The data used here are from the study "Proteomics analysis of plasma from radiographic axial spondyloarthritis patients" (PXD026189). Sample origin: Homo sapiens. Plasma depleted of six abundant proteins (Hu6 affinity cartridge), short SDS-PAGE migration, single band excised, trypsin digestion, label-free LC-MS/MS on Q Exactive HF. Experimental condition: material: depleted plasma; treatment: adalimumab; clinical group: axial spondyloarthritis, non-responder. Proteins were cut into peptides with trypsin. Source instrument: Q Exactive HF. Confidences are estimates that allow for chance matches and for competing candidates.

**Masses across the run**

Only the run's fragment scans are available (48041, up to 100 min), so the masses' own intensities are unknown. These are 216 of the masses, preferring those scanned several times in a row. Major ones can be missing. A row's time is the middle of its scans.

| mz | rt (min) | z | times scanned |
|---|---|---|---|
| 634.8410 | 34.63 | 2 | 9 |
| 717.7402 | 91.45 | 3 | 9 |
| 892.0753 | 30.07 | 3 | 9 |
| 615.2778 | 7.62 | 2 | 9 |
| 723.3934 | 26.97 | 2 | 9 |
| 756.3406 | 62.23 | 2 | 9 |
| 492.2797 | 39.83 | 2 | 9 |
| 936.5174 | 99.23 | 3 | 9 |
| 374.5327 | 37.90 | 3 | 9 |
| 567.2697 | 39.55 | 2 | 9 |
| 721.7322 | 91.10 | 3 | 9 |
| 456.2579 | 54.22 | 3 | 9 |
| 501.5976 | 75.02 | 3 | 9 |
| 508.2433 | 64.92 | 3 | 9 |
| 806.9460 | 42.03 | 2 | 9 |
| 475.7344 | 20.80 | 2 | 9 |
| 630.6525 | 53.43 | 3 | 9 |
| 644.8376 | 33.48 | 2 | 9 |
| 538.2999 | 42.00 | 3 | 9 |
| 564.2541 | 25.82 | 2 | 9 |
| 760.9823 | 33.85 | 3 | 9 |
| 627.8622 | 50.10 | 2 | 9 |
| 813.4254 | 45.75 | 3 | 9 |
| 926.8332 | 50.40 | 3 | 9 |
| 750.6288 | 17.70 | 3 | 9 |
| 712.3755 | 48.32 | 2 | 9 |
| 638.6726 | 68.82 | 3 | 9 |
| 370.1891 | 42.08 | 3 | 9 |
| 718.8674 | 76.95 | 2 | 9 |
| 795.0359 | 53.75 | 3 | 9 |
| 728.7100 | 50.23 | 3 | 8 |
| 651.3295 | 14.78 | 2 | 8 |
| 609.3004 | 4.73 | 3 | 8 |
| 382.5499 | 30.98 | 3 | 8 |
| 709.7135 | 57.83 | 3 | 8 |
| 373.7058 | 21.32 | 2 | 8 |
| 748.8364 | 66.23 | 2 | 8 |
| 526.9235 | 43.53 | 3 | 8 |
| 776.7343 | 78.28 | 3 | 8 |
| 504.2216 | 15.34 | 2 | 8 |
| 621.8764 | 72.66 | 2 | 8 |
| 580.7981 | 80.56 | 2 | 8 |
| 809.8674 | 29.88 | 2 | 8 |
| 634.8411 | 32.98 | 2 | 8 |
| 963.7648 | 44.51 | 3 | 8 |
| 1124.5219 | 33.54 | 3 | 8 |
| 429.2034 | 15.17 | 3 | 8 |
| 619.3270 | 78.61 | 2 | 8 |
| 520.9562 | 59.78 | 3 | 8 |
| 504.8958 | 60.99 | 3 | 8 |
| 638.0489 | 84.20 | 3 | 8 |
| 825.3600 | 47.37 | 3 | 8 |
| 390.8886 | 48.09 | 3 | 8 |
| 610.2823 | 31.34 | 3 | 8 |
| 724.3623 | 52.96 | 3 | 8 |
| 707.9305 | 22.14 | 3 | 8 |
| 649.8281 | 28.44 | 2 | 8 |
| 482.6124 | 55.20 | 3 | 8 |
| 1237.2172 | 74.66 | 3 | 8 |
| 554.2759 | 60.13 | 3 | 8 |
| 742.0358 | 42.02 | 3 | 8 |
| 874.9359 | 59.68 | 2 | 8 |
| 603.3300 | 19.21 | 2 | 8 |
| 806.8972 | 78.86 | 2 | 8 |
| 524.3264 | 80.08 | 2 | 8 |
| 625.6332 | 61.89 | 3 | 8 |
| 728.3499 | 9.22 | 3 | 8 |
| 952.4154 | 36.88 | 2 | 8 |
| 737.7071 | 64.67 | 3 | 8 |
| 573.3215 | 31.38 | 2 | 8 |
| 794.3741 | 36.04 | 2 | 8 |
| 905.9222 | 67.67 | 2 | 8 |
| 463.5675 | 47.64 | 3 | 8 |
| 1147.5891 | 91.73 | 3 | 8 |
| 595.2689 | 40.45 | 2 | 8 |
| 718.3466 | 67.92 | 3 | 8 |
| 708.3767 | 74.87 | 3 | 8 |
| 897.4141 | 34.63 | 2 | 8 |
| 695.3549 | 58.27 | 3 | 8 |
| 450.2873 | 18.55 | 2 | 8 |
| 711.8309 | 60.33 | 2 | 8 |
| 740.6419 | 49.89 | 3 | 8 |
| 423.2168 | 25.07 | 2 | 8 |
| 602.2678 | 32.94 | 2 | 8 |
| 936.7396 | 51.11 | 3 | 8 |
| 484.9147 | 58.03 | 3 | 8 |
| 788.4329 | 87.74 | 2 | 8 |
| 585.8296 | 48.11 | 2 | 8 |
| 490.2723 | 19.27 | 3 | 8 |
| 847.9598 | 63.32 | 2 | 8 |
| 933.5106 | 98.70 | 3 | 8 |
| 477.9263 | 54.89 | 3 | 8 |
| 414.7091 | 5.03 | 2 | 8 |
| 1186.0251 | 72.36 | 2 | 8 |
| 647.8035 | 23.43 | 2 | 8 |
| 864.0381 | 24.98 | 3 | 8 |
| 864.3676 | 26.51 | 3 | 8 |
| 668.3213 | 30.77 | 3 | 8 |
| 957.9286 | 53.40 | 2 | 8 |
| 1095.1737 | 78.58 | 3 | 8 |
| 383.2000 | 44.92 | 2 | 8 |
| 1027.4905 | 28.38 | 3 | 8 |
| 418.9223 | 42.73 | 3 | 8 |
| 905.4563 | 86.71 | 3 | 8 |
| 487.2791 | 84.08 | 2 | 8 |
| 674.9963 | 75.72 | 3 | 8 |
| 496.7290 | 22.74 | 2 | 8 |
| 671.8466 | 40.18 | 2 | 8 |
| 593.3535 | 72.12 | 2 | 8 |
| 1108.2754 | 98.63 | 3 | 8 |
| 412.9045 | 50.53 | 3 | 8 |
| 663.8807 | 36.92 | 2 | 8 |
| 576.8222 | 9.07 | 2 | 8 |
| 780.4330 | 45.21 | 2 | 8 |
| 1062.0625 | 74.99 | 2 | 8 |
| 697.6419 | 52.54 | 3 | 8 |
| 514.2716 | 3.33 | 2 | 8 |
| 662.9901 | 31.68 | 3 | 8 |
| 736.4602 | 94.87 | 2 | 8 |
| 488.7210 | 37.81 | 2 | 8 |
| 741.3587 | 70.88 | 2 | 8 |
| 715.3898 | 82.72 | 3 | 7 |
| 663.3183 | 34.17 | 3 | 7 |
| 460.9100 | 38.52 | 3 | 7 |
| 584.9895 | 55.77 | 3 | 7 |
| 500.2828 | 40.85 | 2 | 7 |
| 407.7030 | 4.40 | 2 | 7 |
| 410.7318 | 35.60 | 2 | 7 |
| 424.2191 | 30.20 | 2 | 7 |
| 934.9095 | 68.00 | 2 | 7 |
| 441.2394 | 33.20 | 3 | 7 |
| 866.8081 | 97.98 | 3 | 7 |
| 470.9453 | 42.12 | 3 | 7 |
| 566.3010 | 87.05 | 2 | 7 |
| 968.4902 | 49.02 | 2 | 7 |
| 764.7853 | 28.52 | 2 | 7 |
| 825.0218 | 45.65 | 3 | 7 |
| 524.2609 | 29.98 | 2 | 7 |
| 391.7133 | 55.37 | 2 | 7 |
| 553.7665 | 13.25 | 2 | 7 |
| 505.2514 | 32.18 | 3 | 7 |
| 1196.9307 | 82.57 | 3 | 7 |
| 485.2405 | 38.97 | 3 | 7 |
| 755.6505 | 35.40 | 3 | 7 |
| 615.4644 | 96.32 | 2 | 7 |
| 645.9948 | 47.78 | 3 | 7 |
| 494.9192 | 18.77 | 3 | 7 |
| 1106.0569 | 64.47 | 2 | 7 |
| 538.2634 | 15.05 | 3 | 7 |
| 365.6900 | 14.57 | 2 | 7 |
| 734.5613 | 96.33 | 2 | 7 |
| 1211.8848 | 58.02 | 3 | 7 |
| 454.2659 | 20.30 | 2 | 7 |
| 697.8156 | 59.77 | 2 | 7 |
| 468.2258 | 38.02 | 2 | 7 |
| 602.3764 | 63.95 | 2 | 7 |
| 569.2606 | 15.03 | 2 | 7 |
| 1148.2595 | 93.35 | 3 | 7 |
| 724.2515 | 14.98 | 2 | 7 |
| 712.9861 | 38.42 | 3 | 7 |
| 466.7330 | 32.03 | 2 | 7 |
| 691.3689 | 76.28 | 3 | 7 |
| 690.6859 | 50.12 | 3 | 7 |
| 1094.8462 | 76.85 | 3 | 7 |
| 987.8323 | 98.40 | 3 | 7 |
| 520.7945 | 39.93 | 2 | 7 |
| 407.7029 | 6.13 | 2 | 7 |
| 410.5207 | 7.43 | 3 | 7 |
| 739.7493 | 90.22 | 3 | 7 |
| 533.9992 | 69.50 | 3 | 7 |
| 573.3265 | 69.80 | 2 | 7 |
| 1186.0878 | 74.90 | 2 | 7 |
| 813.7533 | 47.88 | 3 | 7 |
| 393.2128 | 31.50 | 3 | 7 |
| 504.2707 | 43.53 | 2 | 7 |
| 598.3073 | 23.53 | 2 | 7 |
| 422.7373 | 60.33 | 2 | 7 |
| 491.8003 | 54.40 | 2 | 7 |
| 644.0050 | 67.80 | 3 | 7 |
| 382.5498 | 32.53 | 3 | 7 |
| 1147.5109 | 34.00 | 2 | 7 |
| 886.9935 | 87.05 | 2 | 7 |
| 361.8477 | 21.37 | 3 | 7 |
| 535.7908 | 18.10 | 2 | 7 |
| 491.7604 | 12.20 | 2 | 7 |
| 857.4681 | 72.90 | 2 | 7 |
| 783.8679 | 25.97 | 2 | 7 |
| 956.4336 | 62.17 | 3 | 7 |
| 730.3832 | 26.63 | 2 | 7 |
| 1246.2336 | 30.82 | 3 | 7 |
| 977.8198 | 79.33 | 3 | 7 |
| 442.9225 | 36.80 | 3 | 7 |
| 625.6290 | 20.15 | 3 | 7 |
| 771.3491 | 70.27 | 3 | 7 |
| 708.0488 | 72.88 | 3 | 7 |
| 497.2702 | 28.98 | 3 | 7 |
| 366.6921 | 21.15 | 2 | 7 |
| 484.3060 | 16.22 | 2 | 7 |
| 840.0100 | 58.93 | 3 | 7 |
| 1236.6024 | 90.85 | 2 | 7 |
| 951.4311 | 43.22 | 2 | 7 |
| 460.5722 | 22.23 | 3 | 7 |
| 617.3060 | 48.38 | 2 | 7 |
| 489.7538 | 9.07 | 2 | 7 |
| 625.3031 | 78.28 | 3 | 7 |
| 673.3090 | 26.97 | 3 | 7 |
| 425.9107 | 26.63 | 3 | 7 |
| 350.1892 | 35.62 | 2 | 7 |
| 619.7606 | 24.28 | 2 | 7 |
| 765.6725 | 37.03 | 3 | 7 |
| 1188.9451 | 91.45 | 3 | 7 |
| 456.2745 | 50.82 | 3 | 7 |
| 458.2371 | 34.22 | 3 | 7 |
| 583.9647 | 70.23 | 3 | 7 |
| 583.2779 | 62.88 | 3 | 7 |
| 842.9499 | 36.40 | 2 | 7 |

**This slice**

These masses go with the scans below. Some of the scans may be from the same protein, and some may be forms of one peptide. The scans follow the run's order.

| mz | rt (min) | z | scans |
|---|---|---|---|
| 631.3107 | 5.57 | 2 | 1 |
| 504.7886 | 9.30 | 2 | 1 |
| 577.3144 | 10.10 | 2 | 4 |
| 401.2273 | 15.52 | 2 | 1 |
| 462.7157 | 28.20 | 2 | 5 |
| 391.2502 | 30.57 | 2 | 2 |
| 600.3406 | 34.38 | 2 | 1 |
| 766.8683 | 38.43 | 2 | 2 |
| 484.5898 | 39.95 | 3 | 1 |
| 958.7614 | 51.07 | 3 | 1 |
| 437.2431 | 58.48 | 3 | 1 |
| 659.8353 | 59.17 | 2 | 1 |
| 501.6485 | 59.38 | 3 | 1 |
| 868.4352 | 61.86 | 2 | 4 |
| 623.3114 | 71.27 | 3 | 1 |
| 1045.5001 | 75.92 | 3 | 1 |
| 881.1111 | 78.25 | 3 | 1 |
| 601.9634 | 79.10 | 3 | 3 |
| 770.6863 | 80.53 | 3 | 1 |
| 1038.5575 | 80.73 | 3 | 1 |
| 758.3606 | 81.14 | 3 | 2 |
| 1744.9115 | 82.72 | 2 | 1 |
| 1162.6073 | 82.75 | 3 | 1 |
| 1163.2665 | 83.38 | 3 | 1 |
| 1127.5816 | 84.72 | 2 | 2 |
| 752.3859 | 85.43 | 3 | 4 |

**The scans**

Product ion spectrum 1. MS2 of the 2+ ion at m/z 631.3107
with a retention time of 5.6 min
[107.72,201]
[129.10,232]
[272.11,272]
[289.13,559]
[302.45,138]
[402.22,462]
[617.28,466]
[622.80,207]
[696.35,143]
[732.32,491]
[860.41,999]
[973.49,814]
Peaks accounted for: 860.41 -> y7, 973.49 -> y8, 289.13 -> b2, 732.32 -> y6, 617.28 -> y5, 402.22 -> b3, 272.11 -> b2-17, 622.80 -> p-17^2
Potential peptides:
  C(+57.02)KIKDC(+57.02)GQPR (fairly high)

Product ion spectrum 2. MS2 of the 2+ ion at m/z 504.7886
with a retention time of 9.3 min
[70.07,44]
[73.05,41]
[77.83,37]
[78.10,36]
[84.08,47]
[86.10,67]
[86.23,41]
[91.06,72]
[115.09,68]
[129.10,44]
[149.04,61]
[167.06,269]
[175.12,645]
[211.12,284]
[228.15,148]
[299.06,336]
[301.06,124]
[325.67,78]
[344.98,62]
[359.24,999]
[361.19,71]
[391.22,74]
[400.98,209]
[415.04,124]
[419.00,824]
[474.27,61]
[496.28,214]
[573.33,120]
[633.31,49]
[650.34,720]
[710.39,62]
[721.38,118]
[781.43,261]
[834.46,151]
Peaks accounted for: 359.24 -> y3, 650.34 -> b6, 175.12 -> y1, 211.12 -> b2-17, 781.43 -> y7, 496.28 -> p-17^2, 834.46 -> b8, 228.15 -> b2, 573.33 -> y5, 721.38 -> b7, 325.67 -> b6^2, 391.22 -> y7^2, 361.19 -> b7^2, 86.10 -> imm. L/I, 710.39 -> y6, 474.27 -> y4, 633.31 -> b6-17
Potential peptides:
  ARAHVDALR (high)

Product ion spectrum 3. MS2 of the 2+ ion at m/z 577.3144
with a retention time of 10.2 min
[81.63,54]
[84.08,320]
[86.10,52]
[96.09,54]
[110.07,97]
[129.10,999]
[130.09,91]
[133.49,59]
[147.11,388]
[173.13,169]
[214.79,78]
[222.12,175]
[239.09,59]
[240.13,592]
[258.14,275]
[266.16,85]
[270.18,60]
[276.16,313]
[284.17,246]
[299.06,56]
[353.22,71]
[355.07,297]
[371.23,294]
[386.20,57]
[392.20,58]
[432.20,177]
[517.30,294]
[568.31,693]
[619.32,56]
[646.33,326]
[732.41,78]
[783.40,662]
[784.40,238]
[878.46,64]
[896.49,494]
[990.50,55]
Peaks accounted for: 129.10 -> y1-18, 568.31 -> p-18^2, 783.40 -> y6, 240.13 -> b2-18, 896.49 -> y7, 147.11 -> y1, 646.33 -> y5, 84.08 -> imm. K-17, 276.16 -> y2, 517.30 -> y4, 371.23 -> b3, 258.14 -> b2, 110.07 -> imm. H, 130.09 -> y1-17, 732.41 -> b6-18, 353.22 -> b3-18, 392.20 -> y6^2, 386.20 -> y3-18, 619.32 -> b5-18, 86.10 -> imm. L/I
Potential peptides:
  Q(+0.98)KLHELQEK (high)

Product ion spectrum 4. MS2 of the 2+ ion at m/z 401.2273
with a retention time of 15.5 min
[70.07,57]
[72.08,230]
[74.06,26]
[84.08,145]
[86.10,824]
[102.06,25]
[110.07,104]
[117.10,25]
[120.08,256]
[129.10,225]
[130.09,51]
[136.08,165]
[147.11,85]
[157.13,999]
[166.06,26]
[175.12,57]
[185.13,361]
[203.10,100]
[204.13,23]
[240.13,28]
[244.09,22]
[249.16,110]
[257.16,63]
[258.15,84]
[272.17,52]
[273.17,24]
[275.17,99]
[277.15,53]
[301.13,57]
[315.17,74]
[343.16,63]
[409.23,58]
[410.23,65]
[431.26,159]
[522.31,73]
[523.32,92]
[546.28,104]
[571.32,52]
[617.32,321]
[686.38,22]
Peaks accounted for: 157.13 -> a2, 86.10 -> imm. L/I, 185.13 -> b2, 617.32 -> y6, 72.08 -> imm. V, 129.10 -> y1-18, 431.26 -> y4, 84.08 -> imm. K-17, 546.28 -> y5, 275.17 -> y2, 147.11 -> y1, 258.15 -> y2-17, 343.16 -> internal ADGV, 257.16 -> y2-18, 130.09 -> y1-17, 244.09 -> internal ADG
Potential peptides:
  ALADGVQK (high)

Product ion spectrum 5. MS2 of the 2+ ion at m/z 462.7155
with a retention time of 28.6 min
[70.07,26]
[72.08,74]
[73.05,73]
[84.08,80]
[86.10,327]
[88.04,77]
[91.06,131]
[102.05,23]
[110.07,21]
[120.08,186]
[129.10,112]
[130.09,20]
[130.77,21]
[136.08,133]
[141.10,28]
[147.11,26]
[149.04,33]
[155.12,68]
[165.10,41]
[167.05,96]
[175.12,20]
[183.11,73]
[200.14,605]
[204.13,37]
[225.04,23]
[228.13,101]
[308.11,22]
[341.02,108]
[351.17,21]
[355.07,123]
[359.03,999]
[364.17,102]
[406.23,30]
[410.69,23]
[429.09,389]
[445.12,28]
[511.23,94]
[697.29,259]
Peaks accounted for: 200.14 -> a2, 86.10 -> imm. L/I, 697.29 -> y6, 120.08 -> imm. F, 129.10 -> y1-18, 364.17 -> y3, 228.13 -> b2, 511.23 -> y4, 84.08 -> imm. K-17, 204.13 -> y2, 147.11 -> y1, 102.05 -> imm. E, 130.09 -> y1-17
Potential peptides:
  NIGEFC(+57.02)GK (high)

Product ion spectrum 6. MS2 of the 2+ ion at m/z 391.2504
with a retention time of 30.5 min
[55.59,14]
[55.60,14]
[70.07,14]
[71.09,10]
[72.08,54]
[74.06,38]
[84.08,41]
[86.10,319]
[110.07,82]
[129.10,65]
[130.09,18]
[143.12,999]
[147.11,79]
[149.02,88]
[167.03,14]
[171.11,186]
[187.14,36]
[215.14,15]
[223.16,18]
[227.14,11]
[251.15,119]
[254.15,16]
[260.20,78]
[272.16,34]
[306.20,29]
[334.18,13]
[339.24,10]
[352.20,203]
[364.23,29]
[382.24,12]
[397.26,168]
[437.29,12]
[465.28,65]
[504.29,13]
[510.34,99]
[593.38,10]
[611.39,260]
Peaks accounted for: 143.12 -> a2, 86.10 -> imm. L/I, 611.39 -> y5, 352.20 -> internal TLH, 171.11 -> b2, 397.26 -> y3, 251.15 -> internal LH, 510.34 -> y4, 110.07 -> imm. H, 147.11 -> y1, 260.20 -> y2, 129.10 -> y1-18, 465.28 -> internal LTLH, 84.08 -> imm. K-17, 74.06 -> imm. T, 187.14 -> internal LT-28, 272.16 -> b3, 364.23 -> internal LHL, 306.20 -> y5^2, 223.16 -> internal LH-28, 130.09 -> y1-17, 254.15 -> b3-18, 215.14 -> internal LT, 504.29 -> b5-18, 334.18 -> internal TLH-18, 382.24 -> p-18^2, 593.38 -> y5-18
Potential peptides:
  GLTLHLK (high)

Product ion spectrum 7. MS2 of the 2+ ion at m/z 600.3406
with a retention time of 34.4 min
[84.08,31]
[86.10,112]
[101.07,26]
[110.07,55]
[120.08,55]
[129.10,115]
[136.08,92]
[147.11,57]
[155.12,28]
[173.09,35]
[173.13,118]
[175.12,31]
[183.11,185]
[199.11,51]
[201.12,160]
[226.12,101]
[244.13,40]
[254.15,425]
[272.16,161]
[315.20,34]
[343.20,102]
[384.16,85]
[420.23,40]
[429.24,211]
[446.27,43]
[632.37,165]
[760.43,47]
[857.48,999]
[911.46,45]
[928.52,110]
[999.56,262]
Peaks accounted for: 857.48 -> b8, 999.56 -> y9, 183.11 -> b2-18, 201.12 -> b2, 173.13 -> a2, 86.10 -> imm. L/I, 928.52 -> b9, 136.08 -> imm. Y, 760.43 -> b7, 175.12 -> y1
Potential peptides:
  TVIYVPSPAPR (very low)

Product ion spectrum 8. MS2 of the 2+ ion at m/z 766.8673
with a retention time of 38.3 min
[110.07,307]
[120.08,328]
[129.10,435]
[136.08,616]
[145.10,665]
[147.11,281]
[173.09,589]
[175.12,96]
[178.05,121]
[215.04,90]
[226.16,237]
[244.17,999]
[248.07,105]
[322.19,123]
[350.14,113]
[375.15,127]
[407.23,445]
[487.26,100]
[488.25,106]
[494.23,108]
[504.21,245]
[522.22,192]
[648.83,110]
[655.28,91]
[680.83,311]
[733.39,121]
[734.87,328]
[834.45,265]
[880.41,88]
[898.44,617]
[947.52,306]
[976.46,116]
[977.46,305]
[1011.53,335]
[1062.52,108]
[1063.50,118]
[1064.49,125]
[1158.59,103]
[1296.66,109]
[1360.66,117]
Peaks accounted for: 244.17 -> y2, 145.10 -> a2, 898.44 -> y7, 136.08 -> imm. Y, 173.09 -> b2, 407.23 -> y3, 129.10 -> y1-18, 1011.53 -> y8, 120.08 -> imm. F, 734.87 -> p-64^2, 680.83 -> y11^2, 947.52 -> y8-64, 147.11 -> y1, 504.21 -> b5-18, 226.16 -> y2-18, 522.22 -> b5, 375.15 -> b4, 733.39 -> y6-64, 350.14 -> internal SDF, 648.83 -> y11-64^2, 1296.66 -> y11-64, 494.23 -> a5, 1062.52 -> b10-64, 1158.59 -> y9
Potential peptides:
  TASDFITKM(+15.99)DYPK (high)

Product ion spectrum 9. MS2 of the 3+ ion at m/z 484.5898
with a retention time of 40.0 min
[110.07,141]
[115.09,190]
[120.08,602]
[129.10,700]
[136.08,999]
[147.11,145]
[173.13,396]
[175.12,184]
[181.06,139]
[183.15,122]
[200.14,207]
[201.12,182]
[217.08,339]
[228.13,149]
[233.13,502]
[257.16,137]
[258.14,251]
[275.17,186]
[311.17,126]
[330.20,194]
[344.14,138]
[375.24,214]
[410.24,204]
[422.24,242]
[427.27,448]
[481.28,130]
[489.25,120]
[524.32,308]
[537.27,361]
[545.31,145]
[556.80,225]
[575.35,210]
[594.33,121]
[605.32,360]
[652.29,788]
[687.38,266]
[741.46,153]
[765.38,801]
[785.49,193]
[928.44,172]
Peaks accounted for: 136.08 -> imm. Y, 765.38 -> y6, 652.29 -> y5, 129.10 -> y1-18, 120.08 -> imm. F, 427.27 -> b4, 537.27 -> y4, 524.32 -> b5, 687.38 -> b6, 258.14 -> y2-17, 422.24 -> y3, 200.14 -> b2, 410.24 -> b4-17, 275.17 -> y2, 928.44 -> y7, 228.13 -> internal VQ, 147.11 -> y1, 344.14 -> internal LDD, 257.16 -> y2-18
Potential peptides:
  AKVQPYLDDFQK (high)

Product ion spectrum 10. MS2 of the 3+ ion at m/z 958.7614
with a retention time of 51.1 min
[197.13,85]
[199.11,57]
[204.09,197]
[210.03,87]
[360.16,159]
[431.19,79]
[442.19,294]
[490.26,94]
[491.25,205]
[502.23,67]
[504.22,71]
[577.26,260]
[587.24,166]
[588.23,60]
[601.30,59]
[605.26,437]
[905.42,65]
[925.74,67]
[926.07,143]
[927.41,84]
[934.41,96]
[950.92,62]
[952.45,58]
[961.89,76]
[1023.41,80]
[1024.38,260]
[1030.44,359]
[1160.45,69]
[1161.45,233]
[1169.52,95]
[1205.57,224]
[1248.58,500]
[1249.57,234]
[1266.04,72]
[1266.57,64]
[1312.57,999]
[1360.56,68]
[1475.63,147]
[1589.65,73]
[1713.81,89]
Peaks accounted for: 1030.44 -> y20^2, 1024.38 -> y10, 1161.45 -> y11, 491.25 -> y5, 360.16 -> internal PFD, 926.07 -> y27^3 M+1, 1713.81 -> b17, 197.13 -> b2, 431.19 -> internal PFDA, 961.89 -> y19^2, 1266.04 -> y25^2, 1360.56 -> y13, 925.74 -> y27^3, 601.30 -> b6
Potential peptides:
  VPFDAATLHTSTAMAAQHGMDDDGTGQ(+0.98)K (medium)

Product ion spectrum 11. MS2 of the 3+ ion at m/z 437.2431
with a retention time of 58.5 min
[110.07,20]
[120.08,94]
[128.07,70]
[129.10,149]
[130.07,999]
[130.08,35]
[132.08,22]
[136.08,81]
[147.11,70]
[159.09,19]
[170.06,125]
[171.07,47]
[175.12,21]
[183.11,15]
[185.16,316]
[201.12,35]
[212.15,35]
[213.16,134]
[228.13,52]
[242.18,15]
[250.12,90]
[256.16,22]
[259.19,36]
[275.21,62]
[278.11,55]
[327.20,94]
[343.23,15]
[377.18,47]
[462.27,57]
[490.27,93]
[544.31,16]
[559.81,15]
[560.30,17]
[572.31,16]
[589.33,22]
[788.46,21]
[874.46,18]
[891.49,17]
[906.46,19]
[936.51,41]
Peaks accounted for: 185.16 -> a2, 129.10 -> y1-18, 213.16 -> b2, 327.20 -> b3, 490.27 -> b4, 136.08 -> imm. Y, 147.11 -> y1, 275.21 -> y2, 462.27 -> a4, 377.18 -> internal NYV, 130.08 -> y1-17, 589.33 -> b5, 159.09 -> imm. W, 572.31 -> b5-17
Potential peptides:
  VLNYVDW(+31.99)IKK (fairly high)

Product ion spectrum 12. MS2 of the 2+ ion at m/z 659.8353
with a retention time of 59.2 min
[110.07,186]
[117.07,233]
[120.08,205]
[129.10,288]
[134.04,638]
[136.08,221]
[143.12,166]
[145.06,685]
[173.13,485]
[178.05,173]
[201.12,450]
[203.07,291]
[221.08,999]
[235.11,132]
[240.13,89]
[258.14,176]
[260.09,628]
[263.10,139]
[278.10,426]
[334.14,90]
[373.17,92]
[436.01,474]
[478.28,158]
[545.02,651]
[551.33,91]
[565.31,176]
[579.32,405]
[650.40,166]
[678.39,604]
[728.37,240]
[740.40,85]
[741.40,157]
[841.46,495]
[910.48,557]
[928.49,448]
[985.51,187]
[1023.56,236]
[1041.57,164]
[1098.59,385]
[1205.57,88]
Peaks accounted for: 221.08 -> y2, 145.06 -> internal SG, 134.04 -> y1, 260.09 -> y3-18, 678.39 -> b7, 910.48 -> b9-18, 841.46 -> b8, 173.13 -> a2, 201.12 -> b2, 928.49 -> b9, 278.10 -> y3, 579.32 -> b6, 1098.59 -> b11, 203.07 -> y2-18, 1023.56 -> b10-18, 117.07 -> internal SG-28, 136.08 -> imm. Y, 110.07 -> imm. H, 258.14 -> b3, 650.40 -> a7, 1041.57 -> b10, 373.17 -> y4-18, 240.13 -> b3-18, 1205.57 -> y12
Potential peptides:
  LSGALHVYSLGSD (high)

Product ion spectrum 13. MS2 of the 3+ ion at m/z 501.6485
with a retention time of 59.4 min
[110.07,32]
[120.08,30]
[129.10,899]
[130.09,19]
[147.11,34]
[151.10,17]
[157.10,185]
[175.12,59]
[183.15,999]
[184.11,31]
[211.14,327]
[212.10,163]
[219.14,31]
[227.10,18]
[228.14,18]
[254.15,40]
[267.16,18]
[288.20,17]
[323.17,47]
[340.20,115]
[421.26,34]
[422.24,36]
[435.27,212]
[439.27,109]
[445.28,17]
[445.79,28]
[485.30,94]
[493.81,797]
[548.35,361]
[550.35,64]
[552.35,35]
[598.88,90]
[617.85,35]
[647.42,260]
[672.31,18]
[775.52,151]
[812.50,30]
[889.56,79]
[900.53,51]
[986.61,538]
Peaks accounted for: no ion series assigned
Potential peptides: no peptide assigned

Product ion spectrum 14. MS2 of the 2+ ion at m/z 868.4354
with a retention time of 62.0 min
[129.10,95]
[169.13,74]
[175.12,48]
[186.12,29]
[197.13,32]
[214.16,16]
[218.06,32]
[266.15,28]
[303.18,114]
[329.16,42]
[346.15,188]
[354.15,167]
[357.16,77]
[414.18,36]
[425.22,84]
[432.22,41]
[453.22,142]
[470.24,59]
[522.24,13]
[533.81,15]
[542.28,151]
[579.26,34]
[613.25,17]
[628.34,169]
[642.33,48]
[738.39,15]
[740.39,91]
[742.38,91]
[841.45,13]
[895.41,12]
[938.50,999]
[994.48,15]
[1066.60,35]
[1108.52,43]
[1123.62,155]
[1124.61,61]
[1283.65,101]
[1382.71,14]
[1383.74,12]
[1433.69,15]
Peaks accounted for: 938.50 -> y8, 346.15 -> internal C(+57.02)GK, 628.34 -> y5, 354.15 -> b3, 1123.62 -> y10, 542.28 -> internal PVC(+57.02)GK, 453.22 -> b4, 303.18 -> y2, 1283.65 -> y11, 742.38 -> y6, 740.39 -> y13^2, 425.22 -> a4, 357.16 -> internal PVC(+57.02), 169.13 -> internal PV-28, 470.24 -> internal LPVC(+57.02), 175.12 -> y1, 642.33 -> y11^2, 1108.52 -> b10, 432.22 -> y3, 414.18 -> internal PVC(+57.02)G, 1066.60 -> y9, 218.06 -> internal C(+57.02)G, 197.13 -> internal PV, 186.12 -> internal GK, 613.25 -> b5, 994.48 -> b9, 533.81 -> y9^2, 1433.69 -> b13, 1382.71 -> y12, 841.45 -> y7, 895.41 -> b8
Potential peptides:
  C(+39.99)LPVC(+57.02)GKPVNPVEQR (medium)

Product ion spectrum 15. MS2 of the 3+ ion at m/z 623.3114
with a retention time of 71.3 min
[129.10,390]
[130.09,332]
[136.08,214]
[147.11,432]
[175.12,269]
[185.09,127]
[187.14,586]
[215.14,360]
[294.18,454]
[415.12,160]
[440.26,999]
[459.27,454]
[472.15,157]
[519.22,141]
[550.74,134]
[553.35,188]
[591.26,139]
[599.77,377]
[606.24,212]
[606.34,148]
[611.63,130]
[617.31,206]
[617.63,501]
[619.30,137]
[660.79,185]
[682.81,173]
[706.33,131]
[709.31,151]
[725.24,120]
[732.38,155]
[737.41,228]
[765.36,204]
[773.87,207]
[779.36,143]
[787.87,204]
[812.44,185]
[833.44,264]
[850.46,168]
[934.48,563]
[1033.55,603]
Peaks accounted for: 617.63 -> p-17^3, 294.18 -> y2, 147.11 -> y1, 129.10 -> y1-18, 130.09 -> y1-17, 617.31 -> p-18^3, 706.33 -> y13^2
Potential peptides:
  QTQVSVLPEGGETPLFK, carrying a potassium ion in place of a proton (+37.956 Da) at an undetermined site (very low)

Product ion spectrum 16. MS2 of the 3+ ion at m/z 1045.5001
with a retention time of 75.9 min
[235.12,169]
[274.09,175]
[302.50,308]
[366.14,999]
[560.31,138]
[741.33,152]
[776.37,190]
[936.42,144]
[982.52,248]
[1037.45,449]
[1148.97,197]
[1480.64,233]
Peaks accounted for: no ion series assigned
Potential peptides: no confident match

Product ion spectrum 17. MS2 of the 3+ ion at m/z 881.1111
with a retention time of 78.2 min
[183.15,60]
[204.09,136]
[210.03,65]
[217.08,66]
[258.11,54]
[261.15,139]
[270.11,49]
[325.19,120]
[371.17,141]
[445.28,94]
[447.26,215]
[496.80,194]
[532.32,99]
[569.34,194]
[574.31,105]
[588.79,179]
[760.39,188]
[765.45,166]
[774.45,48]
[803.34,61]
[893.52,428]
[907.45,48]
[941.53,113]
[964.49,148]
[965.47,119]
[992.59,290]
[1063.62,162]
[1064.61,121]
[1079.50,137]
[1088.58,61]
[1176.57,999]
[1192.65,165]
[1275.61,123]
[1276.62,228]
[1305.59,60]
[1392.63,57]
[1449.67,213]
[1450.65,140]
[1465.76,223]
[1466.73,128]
Peaks accounted for: 1176.57 -> y11, 893.52 -> b8, 992.59 -> b9, 1465.76 -> b14, 447.26 -> b8^2, 1449.67 -> y14, 496.80 -> b9^2, 569.34 -> b5, 760.39 -> y7, 588.79 -> y11^2, 765.45 -> b7, 1192.65 -> b11, 1063.62 -> b10, 964.49 -> y9, 261.15 -> y3, 1079.50 -> y10, 325.19 -> b6-17^2, 574.31 -> y6, 532.32 -> b10^2, 445.28 -> y5, 217.08 -> internal SE, 1305.59 -> y12, 1392.63 -> y13, 258.11 -> internal AEG, 907.45 -> y8
Potential peptides:
  VLRAQ(+0.98)PVQVAEGSEPDGFWEALGGK (fairly high)

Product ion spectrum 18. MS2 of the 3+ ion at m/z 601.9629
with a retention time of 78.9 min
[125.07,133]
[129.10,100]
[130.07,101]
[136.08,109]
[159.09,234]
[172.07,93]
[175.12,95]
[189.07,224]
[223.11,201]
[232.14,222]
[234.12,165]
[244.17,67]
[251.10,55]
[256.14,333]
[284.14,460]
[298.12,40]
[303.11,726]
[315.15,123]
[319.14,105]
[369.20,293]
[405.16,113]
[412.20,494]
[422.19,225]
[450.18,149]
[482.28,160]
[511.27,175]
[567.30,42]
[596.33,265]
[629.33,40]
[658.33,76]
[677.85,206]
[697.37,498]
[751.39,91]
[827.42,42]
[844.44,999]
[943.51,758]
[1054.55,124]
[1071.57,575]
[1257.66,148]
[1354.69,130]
Peaks accounted for: 844.44 -> y7, 943.51 -> y8, 303.11 -> b3, 1071.57 -> y9, 697.37 -> y6, 412.20 -> internal PWQ, 284.14 -> internal PW, 256.14 -> internal PW-28, 369.20 -> y3, 596.33 -> y5, 159.09 -> imm. W, 422.19 -> a4, 189.07 -> b2, 232.14 -> y2, 677.85 -> y11^2, 511.27 -> internal PWQV, 482.28 -> y4, 450.18 -> b4, 1257.66 -> y10, 1354.69 -> y11, 1054.55 -> y9-17, 315.15 -> internal WQ, 319.14 -> internal GNF, 175.12 -> y1, 172.07 -> internal GN, 751.39 -> y12^2, 658.33 -> internal PWQVF, 827.42 -> y7-17, 629.33 -> y10^2
Potential peptides:
  MGNFPWQVFTNIHGR (high)

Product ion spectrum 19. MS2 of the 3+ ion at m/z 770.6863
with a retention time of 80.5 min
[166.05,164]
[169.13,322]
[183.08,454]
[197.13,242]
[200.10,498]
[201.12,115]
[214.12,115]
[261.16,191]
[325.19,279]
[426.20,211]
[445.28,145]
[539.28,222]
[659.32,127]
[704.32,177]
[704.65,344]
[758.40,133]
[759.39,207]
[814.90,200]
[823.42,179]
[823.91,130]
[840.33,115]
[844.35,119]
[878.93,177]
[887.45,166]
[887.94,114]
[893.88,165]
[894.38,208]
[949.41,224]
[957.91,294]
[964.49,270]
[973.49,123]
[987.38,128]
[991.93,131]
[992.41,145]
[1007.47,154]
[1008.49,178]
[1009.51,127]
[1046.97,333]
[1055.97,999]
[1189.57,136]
Peaks accounted for: 1055.97 -> y20^2, 200.10 -> b2, 183.08 -> b2-17, 704.65 -> y20^3 M+1, 1046.97 -> y20-18^2, 169.13 -> internal PV-28, 957.91 -> y18^2, 325.19 -> internal QPV, 964.49 -> y9, 197.13 -> internal PV, 949.41 -> y18-17^2, 894.38 -> y17^2 M+1, 261.16 -> y3, 823.42 -> b8, 704.32 -> y20^3, 893.88 -> y17^2, 445.28 -> y5, 844.35 -> y16^2
Potential peptides:
  AQPVQVAEGSEPDGFWEALGGK with a potassium ion in place of a proton (+37.956 Da) (unlocalised) (low)

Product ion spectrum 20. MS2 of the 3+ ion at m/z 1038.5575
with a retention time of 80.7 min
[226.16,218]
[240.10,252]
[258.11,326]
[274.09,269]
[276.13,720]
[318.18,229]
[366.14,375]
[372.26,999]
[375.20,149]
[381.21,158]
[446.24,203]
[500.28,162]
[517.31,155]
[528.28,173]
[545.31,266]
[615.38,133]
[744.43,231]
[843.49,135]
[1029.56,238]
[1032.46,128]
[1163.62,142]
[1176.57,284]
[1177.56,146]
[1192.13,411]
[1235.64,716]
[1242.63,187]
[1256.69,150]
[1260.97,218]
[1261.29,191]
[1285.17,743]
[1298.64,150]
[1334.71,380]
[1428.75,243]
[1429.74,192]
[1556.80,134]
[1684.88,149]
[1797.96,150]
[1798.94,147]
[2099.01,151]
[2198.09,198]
Peaks accounted for: 372.26 -> y3, 1285.17 -> y23^2, 276.13 -> internal FQ, 1235.64 -> y22^2, 1192.13 -> y21^2, 1334.71 -> y24^2, 545.31 -> b5, 1428.75 -> y12, 1029.56 -> y8, 744.43 -> y6, 318.18 -> b3, 226.16 -> internal PK, 446.24 -> b4, 528.28 -> b5-17, 517.31 -> a5, 1256.69 -> y10, 1797.96 -> y15, 375.20 -> internal FQV, 1684.88 -> y14, 1163.62 -> y20^2, 843.49 -> y7, 1556.80 -> y13, 615.38 -> y5
Potential peptides:
  GLFQVVSGGMVLQLQQGDQVWVEKDPKK (high)

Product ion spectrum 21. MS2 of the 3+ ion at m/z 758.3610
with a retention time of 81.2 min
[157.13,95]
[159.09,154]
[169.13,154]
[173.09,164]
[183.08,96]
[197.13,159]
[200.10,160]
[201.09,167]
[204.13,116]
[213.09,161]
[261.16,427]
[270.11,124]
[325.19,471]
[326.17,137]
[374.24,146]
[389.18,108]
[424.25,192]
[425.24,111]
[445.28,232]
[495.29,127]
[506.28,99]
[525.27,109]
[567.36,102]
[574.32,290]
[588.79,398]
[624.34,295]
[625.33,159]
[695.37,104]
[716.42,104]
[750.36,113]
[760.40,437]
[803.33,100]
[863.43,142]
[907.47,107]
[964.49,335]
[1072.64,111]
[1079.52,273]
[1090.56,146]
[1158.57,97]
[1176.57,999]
Against scan 17, the neutral mass is about 368.25 Da lighter. The peaks in common include that scan's y5, y6, y7, y8, y9, y10, y11 and y11^2. Shifted by that mass: scan 17's b8 to 525.27 (b5 here), b9 to 624.34 (b6 here), b10 to 695.37 (b7 here).
Peaks accounted for: 1176.57 -> y11, 325.19 -> internal QPV, 760.40 -> y7, 261.16 -> y3, 588.79 -> y11^2, 964.49 -> y9, 624.34 -> b6, 574.32 -> y6, 1079.52 -> y10, 445.28 -> y5, 201.09 -> internal AE, 173.09 -> internal AE-28, 213.09 -> internal PD, 200.10 -> b2, 197.13 -> internal PV, 159.09 -> imm. W, 169.13 -> internal PV-28, 374.24 -> y4, 863.43 -> b9-18, 326.17 -> internal PVQ(+0.98), 270.11 -> internal PDG, 204.13 -> y2, 525.27 -> b5, 907.47 -> y8, 695.37 -> b7, 1158.57 -> y11-18, 183.08 -> b2-17
Potential peptides:
  AQPVQ(+0.98)VAEGSEPDGFWEALGGK (medium)
  AQ(+0.98)PVQVAEGSEPDGFWEALGGK (very low)
The peaks do not settle the modification site.

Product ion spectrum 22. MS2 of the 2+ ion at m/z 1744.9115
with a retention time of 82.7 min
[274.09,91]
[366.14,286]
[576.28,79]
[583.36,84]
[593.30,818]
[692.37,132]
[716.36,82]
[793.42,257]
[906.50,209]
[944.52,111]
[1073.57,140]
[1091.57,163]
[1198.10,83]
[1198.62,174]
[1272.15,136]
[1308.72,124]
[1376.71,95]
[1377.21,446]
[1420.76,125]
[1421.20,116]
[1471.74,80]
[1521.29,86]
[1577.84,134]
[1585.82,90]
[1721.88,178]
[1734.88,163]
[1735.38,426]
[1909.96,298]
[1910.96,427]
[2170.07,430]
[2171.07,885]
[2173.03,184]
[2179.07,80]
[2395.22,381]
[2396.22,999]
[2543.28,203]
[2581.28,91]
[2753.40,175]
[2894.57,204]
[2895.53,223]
Peaks accounted for: 2396.22 -> y21, 2171.07 -> y19, 593.30 -> y5, 1377.21 -> y24^2, 1910.96 -> y17, 1735.38 -> p-17^2, 793.42 -> y7, 906.50 -> y8, 2543.28 -> y22, 2753.40 -> y24, 1198.62 -> y21^2, 1091.57 -> b10, 1734.88 -> p-18^2, 1073.57 -> b10-18, 1272.15 -> y22^2, 692.37 -> y6, 1308.72 -> y12, 944.52 -> b9, 2581.28 -> b23, 583.36 -> internal PLFPK, 716.36 -> b7-18, 2179.07 -> b19, 576.28 -> y5-17
Potential peptides:
  LFGEVTSPLFPKPYPN(+0.98)NFETTTVITVPTGYR with an M+2 precursor (medium)
  LFGEVTSPLFPKPYPNN(+0.98)FETTTVITVPTGYR with an M+2 precursor (very low)

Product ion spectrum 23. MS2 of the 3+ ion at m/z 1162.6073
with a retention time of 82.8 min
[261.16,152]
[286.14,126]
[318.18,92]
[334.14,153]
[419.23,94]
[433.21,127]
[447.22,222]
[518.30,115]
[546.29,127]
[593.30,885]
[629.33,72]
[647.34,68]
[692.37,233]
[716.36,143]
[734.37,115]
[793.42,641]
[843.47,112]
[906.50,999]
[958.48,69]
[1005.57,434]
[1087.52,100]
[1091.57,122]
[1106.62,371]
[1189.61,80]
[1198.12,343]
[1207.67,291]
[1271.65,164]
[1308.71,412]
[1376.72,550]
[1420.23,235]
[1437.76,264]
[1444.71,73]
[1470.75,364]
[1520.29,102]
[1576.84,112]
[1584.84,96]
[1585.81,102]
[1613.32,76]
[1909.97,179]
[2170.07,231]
Peaks accounted for: 906.50 -> y8, 593.30 -> y5, 793.42 -> y7, 1376.72 -> y24^2, 1005.57 -> y9, 1308.71 -> y12, 1106.62 -> y10, 1470.75 -> y26^2, 1198.12 -> y21^2, 1207.67 -> y11, 1437.76 -> y13, 1420.23 -> y25^2, 692.37 -> y6, 2170.07 -> y19, 447.22 -> b4, 1909.97 -> y17, 1271.65 -> y22^2, 334.14 -> internal FGE, 261.16 -> b2, 716.36 -> b7-18, 433.21 -> internal FGEV, 546.29 -> b5, 286.14 -> internal GEV, 1091.57 -> b10, 734.37 -> b7, 518.30 -> a5, 1576.84 -> b14, 1520.29 -> y27^2, 419.23 -> a4, 318.18 -> b3, 1189.61 -> y21-17^2, 1613.32 -> y29^2, 629.33 -> b6-18, 647.34 -> b6
Potential peptides:
  LFGEVTSPLFPKPYPNNFETTTVITVPTGYR (high)

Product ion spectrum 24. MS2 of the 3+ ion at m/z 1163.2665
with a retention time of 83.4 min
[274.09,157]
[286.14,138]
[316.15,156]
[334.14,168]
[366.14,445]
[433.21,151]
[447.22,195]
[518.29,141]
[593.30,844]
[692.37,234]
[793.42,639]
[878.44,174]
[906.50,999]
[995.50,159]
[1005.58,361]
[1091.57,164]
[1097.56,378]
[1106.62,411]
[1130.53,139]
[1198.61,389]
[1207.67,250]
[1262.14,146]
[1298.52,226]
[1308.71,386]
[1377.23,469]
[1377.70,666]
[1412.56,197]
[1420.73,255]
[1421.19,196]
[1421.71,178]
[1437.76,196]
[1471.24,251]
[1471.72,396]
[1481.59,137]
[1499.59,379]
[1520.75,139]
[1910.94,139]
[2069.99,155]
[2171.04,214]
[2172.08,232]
Peaks accounted for: 906.50 -> y8, 593.30 -> y5, 793.42 -> y7, 1377.23 -> y24^2, 1106.62 -> y10, 1198.61 -> y21^2, 1308.71 -> y12, 1005.58 -> y9, 1420.73 -> y25^2, 1471.24 -> y26^2, 1207.67 -> y11, 692.37 -> y6, 2171.04 -> y19, 1437.76 -> y13, 447.22 -> b4, 334.14 -> internal FGE, 1091.57 -> b10, 433.21 -> internal FGEV, 1910.94 -> y17, 286.14 -> internal GEV
Potential peptides:
  LFGEVTSPLFPKPYPN(+0.98)NFETTTVITVPTGYR with an M+1 precursor (low)
  LFGEVTSPLFPKPYPNN(+0.98)FETTTVITVPTGYR with an M+1 precursor (low)

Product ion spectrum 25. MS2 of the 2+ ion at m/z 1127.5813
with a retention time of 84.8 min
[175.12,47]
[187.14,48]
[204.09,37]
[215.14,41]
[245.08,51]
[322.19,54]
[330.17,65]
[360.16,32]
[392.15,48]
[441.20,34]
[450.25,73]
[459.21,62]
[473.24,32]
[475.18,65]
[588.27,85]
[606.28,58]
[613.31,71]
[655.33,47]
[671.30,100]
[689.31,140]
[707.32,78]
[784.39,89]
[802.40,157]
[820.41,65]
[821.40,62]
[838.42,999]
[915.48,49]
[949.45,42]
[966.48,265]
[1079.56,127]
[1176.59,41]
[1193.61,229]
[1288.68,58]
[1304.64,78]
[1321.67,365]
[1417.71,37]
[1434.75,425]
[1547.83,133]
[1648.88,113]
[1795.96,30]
Peaks accounted for: 838.42 -> y6, 1434.75 -> y11, 1321.67 -> y10, 966.48 -> y7, 1193.61 -> y9, 802.40 -> b7-18, 689.31 -> b6-18, 1547.83 -> y12, 1079.56 -> y8, 1648.88 -> y13, 588.27 -> b5-18, 1304.64 -> y10-17, 707.32 -> b6, 450.25 -> y3, 613.31 -> y4, 330.17 -> b3, 820.41 -> b7, 821.40 -> y6-17, 459.21 -> b4, 606.28 -> b5, 1288.68 -> b11, 322.19 -> y2, 245.08 -> internal DE, 915.48 -> b8-18, 187.14 -> a2, 392.15 -> internal DEF, 175.12 -> y1, 949.45 -> y7-17, 215.14 -> b2, 1176.59 -> y9-17, 1417.71 -> y11-17, 441.20 -> b4-18, 1795.96 -> y14
Potential peptides:
  TLDEFTIIQNLQPQYQFR (high)

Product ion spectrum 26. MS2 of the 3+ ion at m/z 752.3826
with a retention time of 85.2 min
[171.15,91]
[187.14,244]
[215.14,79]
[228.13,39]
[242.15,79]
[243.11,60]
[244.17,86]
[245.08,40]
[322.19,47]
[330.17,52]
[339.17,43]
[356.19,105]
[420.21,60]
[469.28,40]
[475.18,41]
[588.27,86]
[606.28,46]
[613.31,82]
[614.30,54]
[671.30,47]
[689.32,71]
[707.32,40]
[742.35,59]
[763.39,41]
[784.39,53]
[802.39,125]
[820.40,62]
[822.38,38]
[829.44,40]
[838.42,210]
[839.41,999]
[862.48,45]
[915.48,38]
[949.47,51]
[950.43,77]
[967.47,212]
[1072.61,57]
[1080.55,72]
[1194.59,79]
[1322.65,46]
Against scan 25, this peptide measures about 0.98 Da heavier. The peaks in common include scan 25's b2, b3, b5, b6, b7, y2 and y4. Moved by the same mass: that scan's y6 to 839.41, y7 to 967.47, y8 to 1080.55, y9 to 1194.59, y10 to 1322.65.
Peaks accounted for: 839.41 -> y6, 187.14 -> a2, 967.47 -> y7, 802.39 -> b7-18, 356.19 -> internal IQN, 588.27 -> b5-18, 613.31 -> y4, 242.15 -> internal IQ, 215.14 -> b2, 1194.59 -> y9, 950.43 -> y7-17, 1080.55 -> y8, 689.32 -> b6-18, 820.40 -> b7, 243.11 -> internal QN, 420.21 -> y6^2, 742.35 -> y5, 330.17 -> b3, 322.19 -> y2, 606.28 -> b5, 1322.65 -> y10, 707.32 -> b6, 469.28 -> internal IIQN, 245.08 -> internal DE, 228.13 -> internal NL, 915.48 -> b8-18, 822.38 -> y6-17
Potential peptides:
  TLDEFTIIQNLQPQ(+0.98)YQFR (low)
  TLDEFTIIQNLQPQYQ(+0.98)FR (low)
The peaks do not settle the modification site.

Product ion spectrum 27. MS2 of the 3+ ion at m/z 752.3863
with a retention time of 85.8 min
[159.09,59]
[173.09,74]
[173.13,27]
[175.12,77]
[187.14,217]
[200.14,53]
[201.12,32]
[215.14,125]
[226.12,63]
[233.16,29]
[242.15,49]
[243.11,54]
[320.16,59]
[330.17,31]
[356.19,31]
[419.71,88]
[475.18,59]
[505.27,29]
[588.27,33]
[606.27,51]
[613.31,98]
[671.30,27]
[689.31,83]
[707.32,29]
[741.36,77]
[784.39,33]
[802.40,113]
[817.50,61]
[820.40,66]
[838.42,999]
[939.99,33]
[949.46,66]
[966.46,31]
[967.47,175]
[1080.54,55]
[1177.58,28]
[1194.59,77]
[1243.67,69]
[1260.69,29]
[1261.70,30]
Relative to scan 25, this peptide measures about 0.99 Da heavier. Recurring here: scan 25's b2, b3, b5, b6, b7, y1, y4 and y6. Moved by the same mass: that scan's y7 to 967.47, y8 to 1080.54, y9 to 1194.59.
Peaks accounted for: 838.42 -> y6, 187.14 -> a2, 967.47 -> y7, 215.14 -> b2, 802.40 -> b7-18, 613.31 -> y4, 419.71 -> y6^2, 689.31 -> b6-18, 1194.59 -> y9, 741.36 -> y5, 175.12 -> y1, 820.40 -> b7, 226.12 -> internal PQ, 1080.54 -> y8, 243.11 -> internal QN, 606.27 -> b5, 242.15 -> internal IQ, 588.27 -> b5-18, 330.17 -> b3, 356.19 -> internal IQN, 707.32 -> b6, 1177.58 -> y9-17
Potential peptides:
  TLDEFTIIQNLQ(+0.98)PQYQFR (high)

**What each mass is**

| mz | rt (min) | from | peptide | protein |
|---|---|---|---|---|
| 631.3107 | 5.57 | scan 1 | C(+57.02)KIKDC(+57.02)GQPR | C1R |
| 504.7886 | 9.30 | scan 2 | ARAHVDALR | APOA1 |
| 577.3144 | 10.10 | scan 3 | Q(+0.98)KLHELQEK | APOA1 |
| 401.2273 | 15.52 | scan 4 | ALADGVQK | APOL1 |
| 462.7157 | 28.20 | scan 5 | NIGEFC(+57.02)GK | C1R |
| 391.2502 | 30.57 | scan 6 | GLTLHLK | C1R |
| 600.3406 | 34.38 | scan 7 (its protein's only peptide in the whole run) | TVIYVPSPAPR (only a guess) | APC2, if the peptide is right (rests on one peptide) |
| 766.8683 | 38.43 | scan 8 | TASDFITKM(+15.99)DYPK | GSN |
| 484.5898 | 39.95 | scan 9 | AKVQPYLDDFQK | APOA1 |
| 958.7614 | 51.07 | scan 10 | VPFDAATLHTSTAMAAQHGMDDDGTGQ(+0.98)K (uncertain) | GSN, if the peptide is right |
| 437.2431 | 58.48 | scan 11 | VLNYVDW(+31.99)IKK | C1R |
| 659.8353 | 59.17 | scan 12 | LSGALHVYSLGSD | GPLD1 |
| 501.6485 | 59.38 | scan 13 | no label | - |
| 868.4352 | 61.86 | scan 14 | C(+39.99)LPVC(+57.02)GKPVNPVEQR (uncertain) | C1R, if the peptide is right |
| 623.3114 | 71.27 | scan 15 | QTQVSVLPEGGETPLFK with a potassium ion in place of a proton (+37.956 Da) (unlocalised) (only a guess) | GSN, if the peptide is right |
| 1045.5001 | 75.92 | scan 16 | no label | - |
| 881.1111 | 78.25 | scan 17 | VLRAQ(+0.98)PVQVAEGSEPDGFWEALGGK | GSN |
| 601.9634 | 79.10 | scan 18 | MGNFPWQVFTNIHGR | C1R |
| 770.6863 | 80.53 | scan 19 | AQPVQVAEGSEPDGFWEALGGK and a potassium ion in place of a proton (+37.956 Da), position not fixed by the fragments (only a guess) | GSN, if the peptide is right |
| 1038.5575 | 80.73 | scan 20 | GLFQVVSGGMVLQLQQGDQVWVEKDPKK | C1QA |
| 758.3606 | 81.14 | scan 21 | AQPVQ(+0.98)VAEGSEPDGFWEALGGK (site uncertain) | GSN |
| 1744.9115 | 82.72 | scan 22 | LFGEVTSPLFPKPYPN(+0.98)NFETTTVITVPTGYR with an M+2 precursor (uncertain) | C1R |
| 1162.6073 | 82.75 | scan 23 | LFGEVTSPLFPKPYPNNFETTTVITVPTGYR | C1R |
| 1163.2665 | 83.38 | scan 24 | LFGEVTSPLFPKPYPN(+0.98)NFETTTVITVPTGYR with an M+1 precursor (uncertain) | C1R |
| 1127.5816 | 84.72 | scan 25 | TLDEFTIIQNLQPQYQFR | C1R |
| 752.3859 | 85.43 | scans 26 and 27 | TLDEFTIIQNLQ(+0.98)PQYQFR | C1R |

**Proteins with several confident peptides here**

- Scans 1, 5, 6, 11, 18, 22, 23, 24, 25, 26 and 27: 7 peptides of Complement C1r subcomponent (C1R, P00736). These scans cover residues 25-55, 229-235, 263-270, 314-331, 371-380, 472-486 and 690-699 of its 705 residues. Scan 14 may belong here too.
- Scans 2, 3 and 9: 3 peptides of Apolipoprotein A-I (APOA1, P02647). These scans cover residues 119-130, 156-164 and 176-184 of its 267 residues.
- Scans 8, 17 and 21: 3 peptides of Gelsolin (GSN, P06396). These scans cover residues 361-373 and 624-648 of its 782 residues. Scans 10, 15 and 19 may belong here too.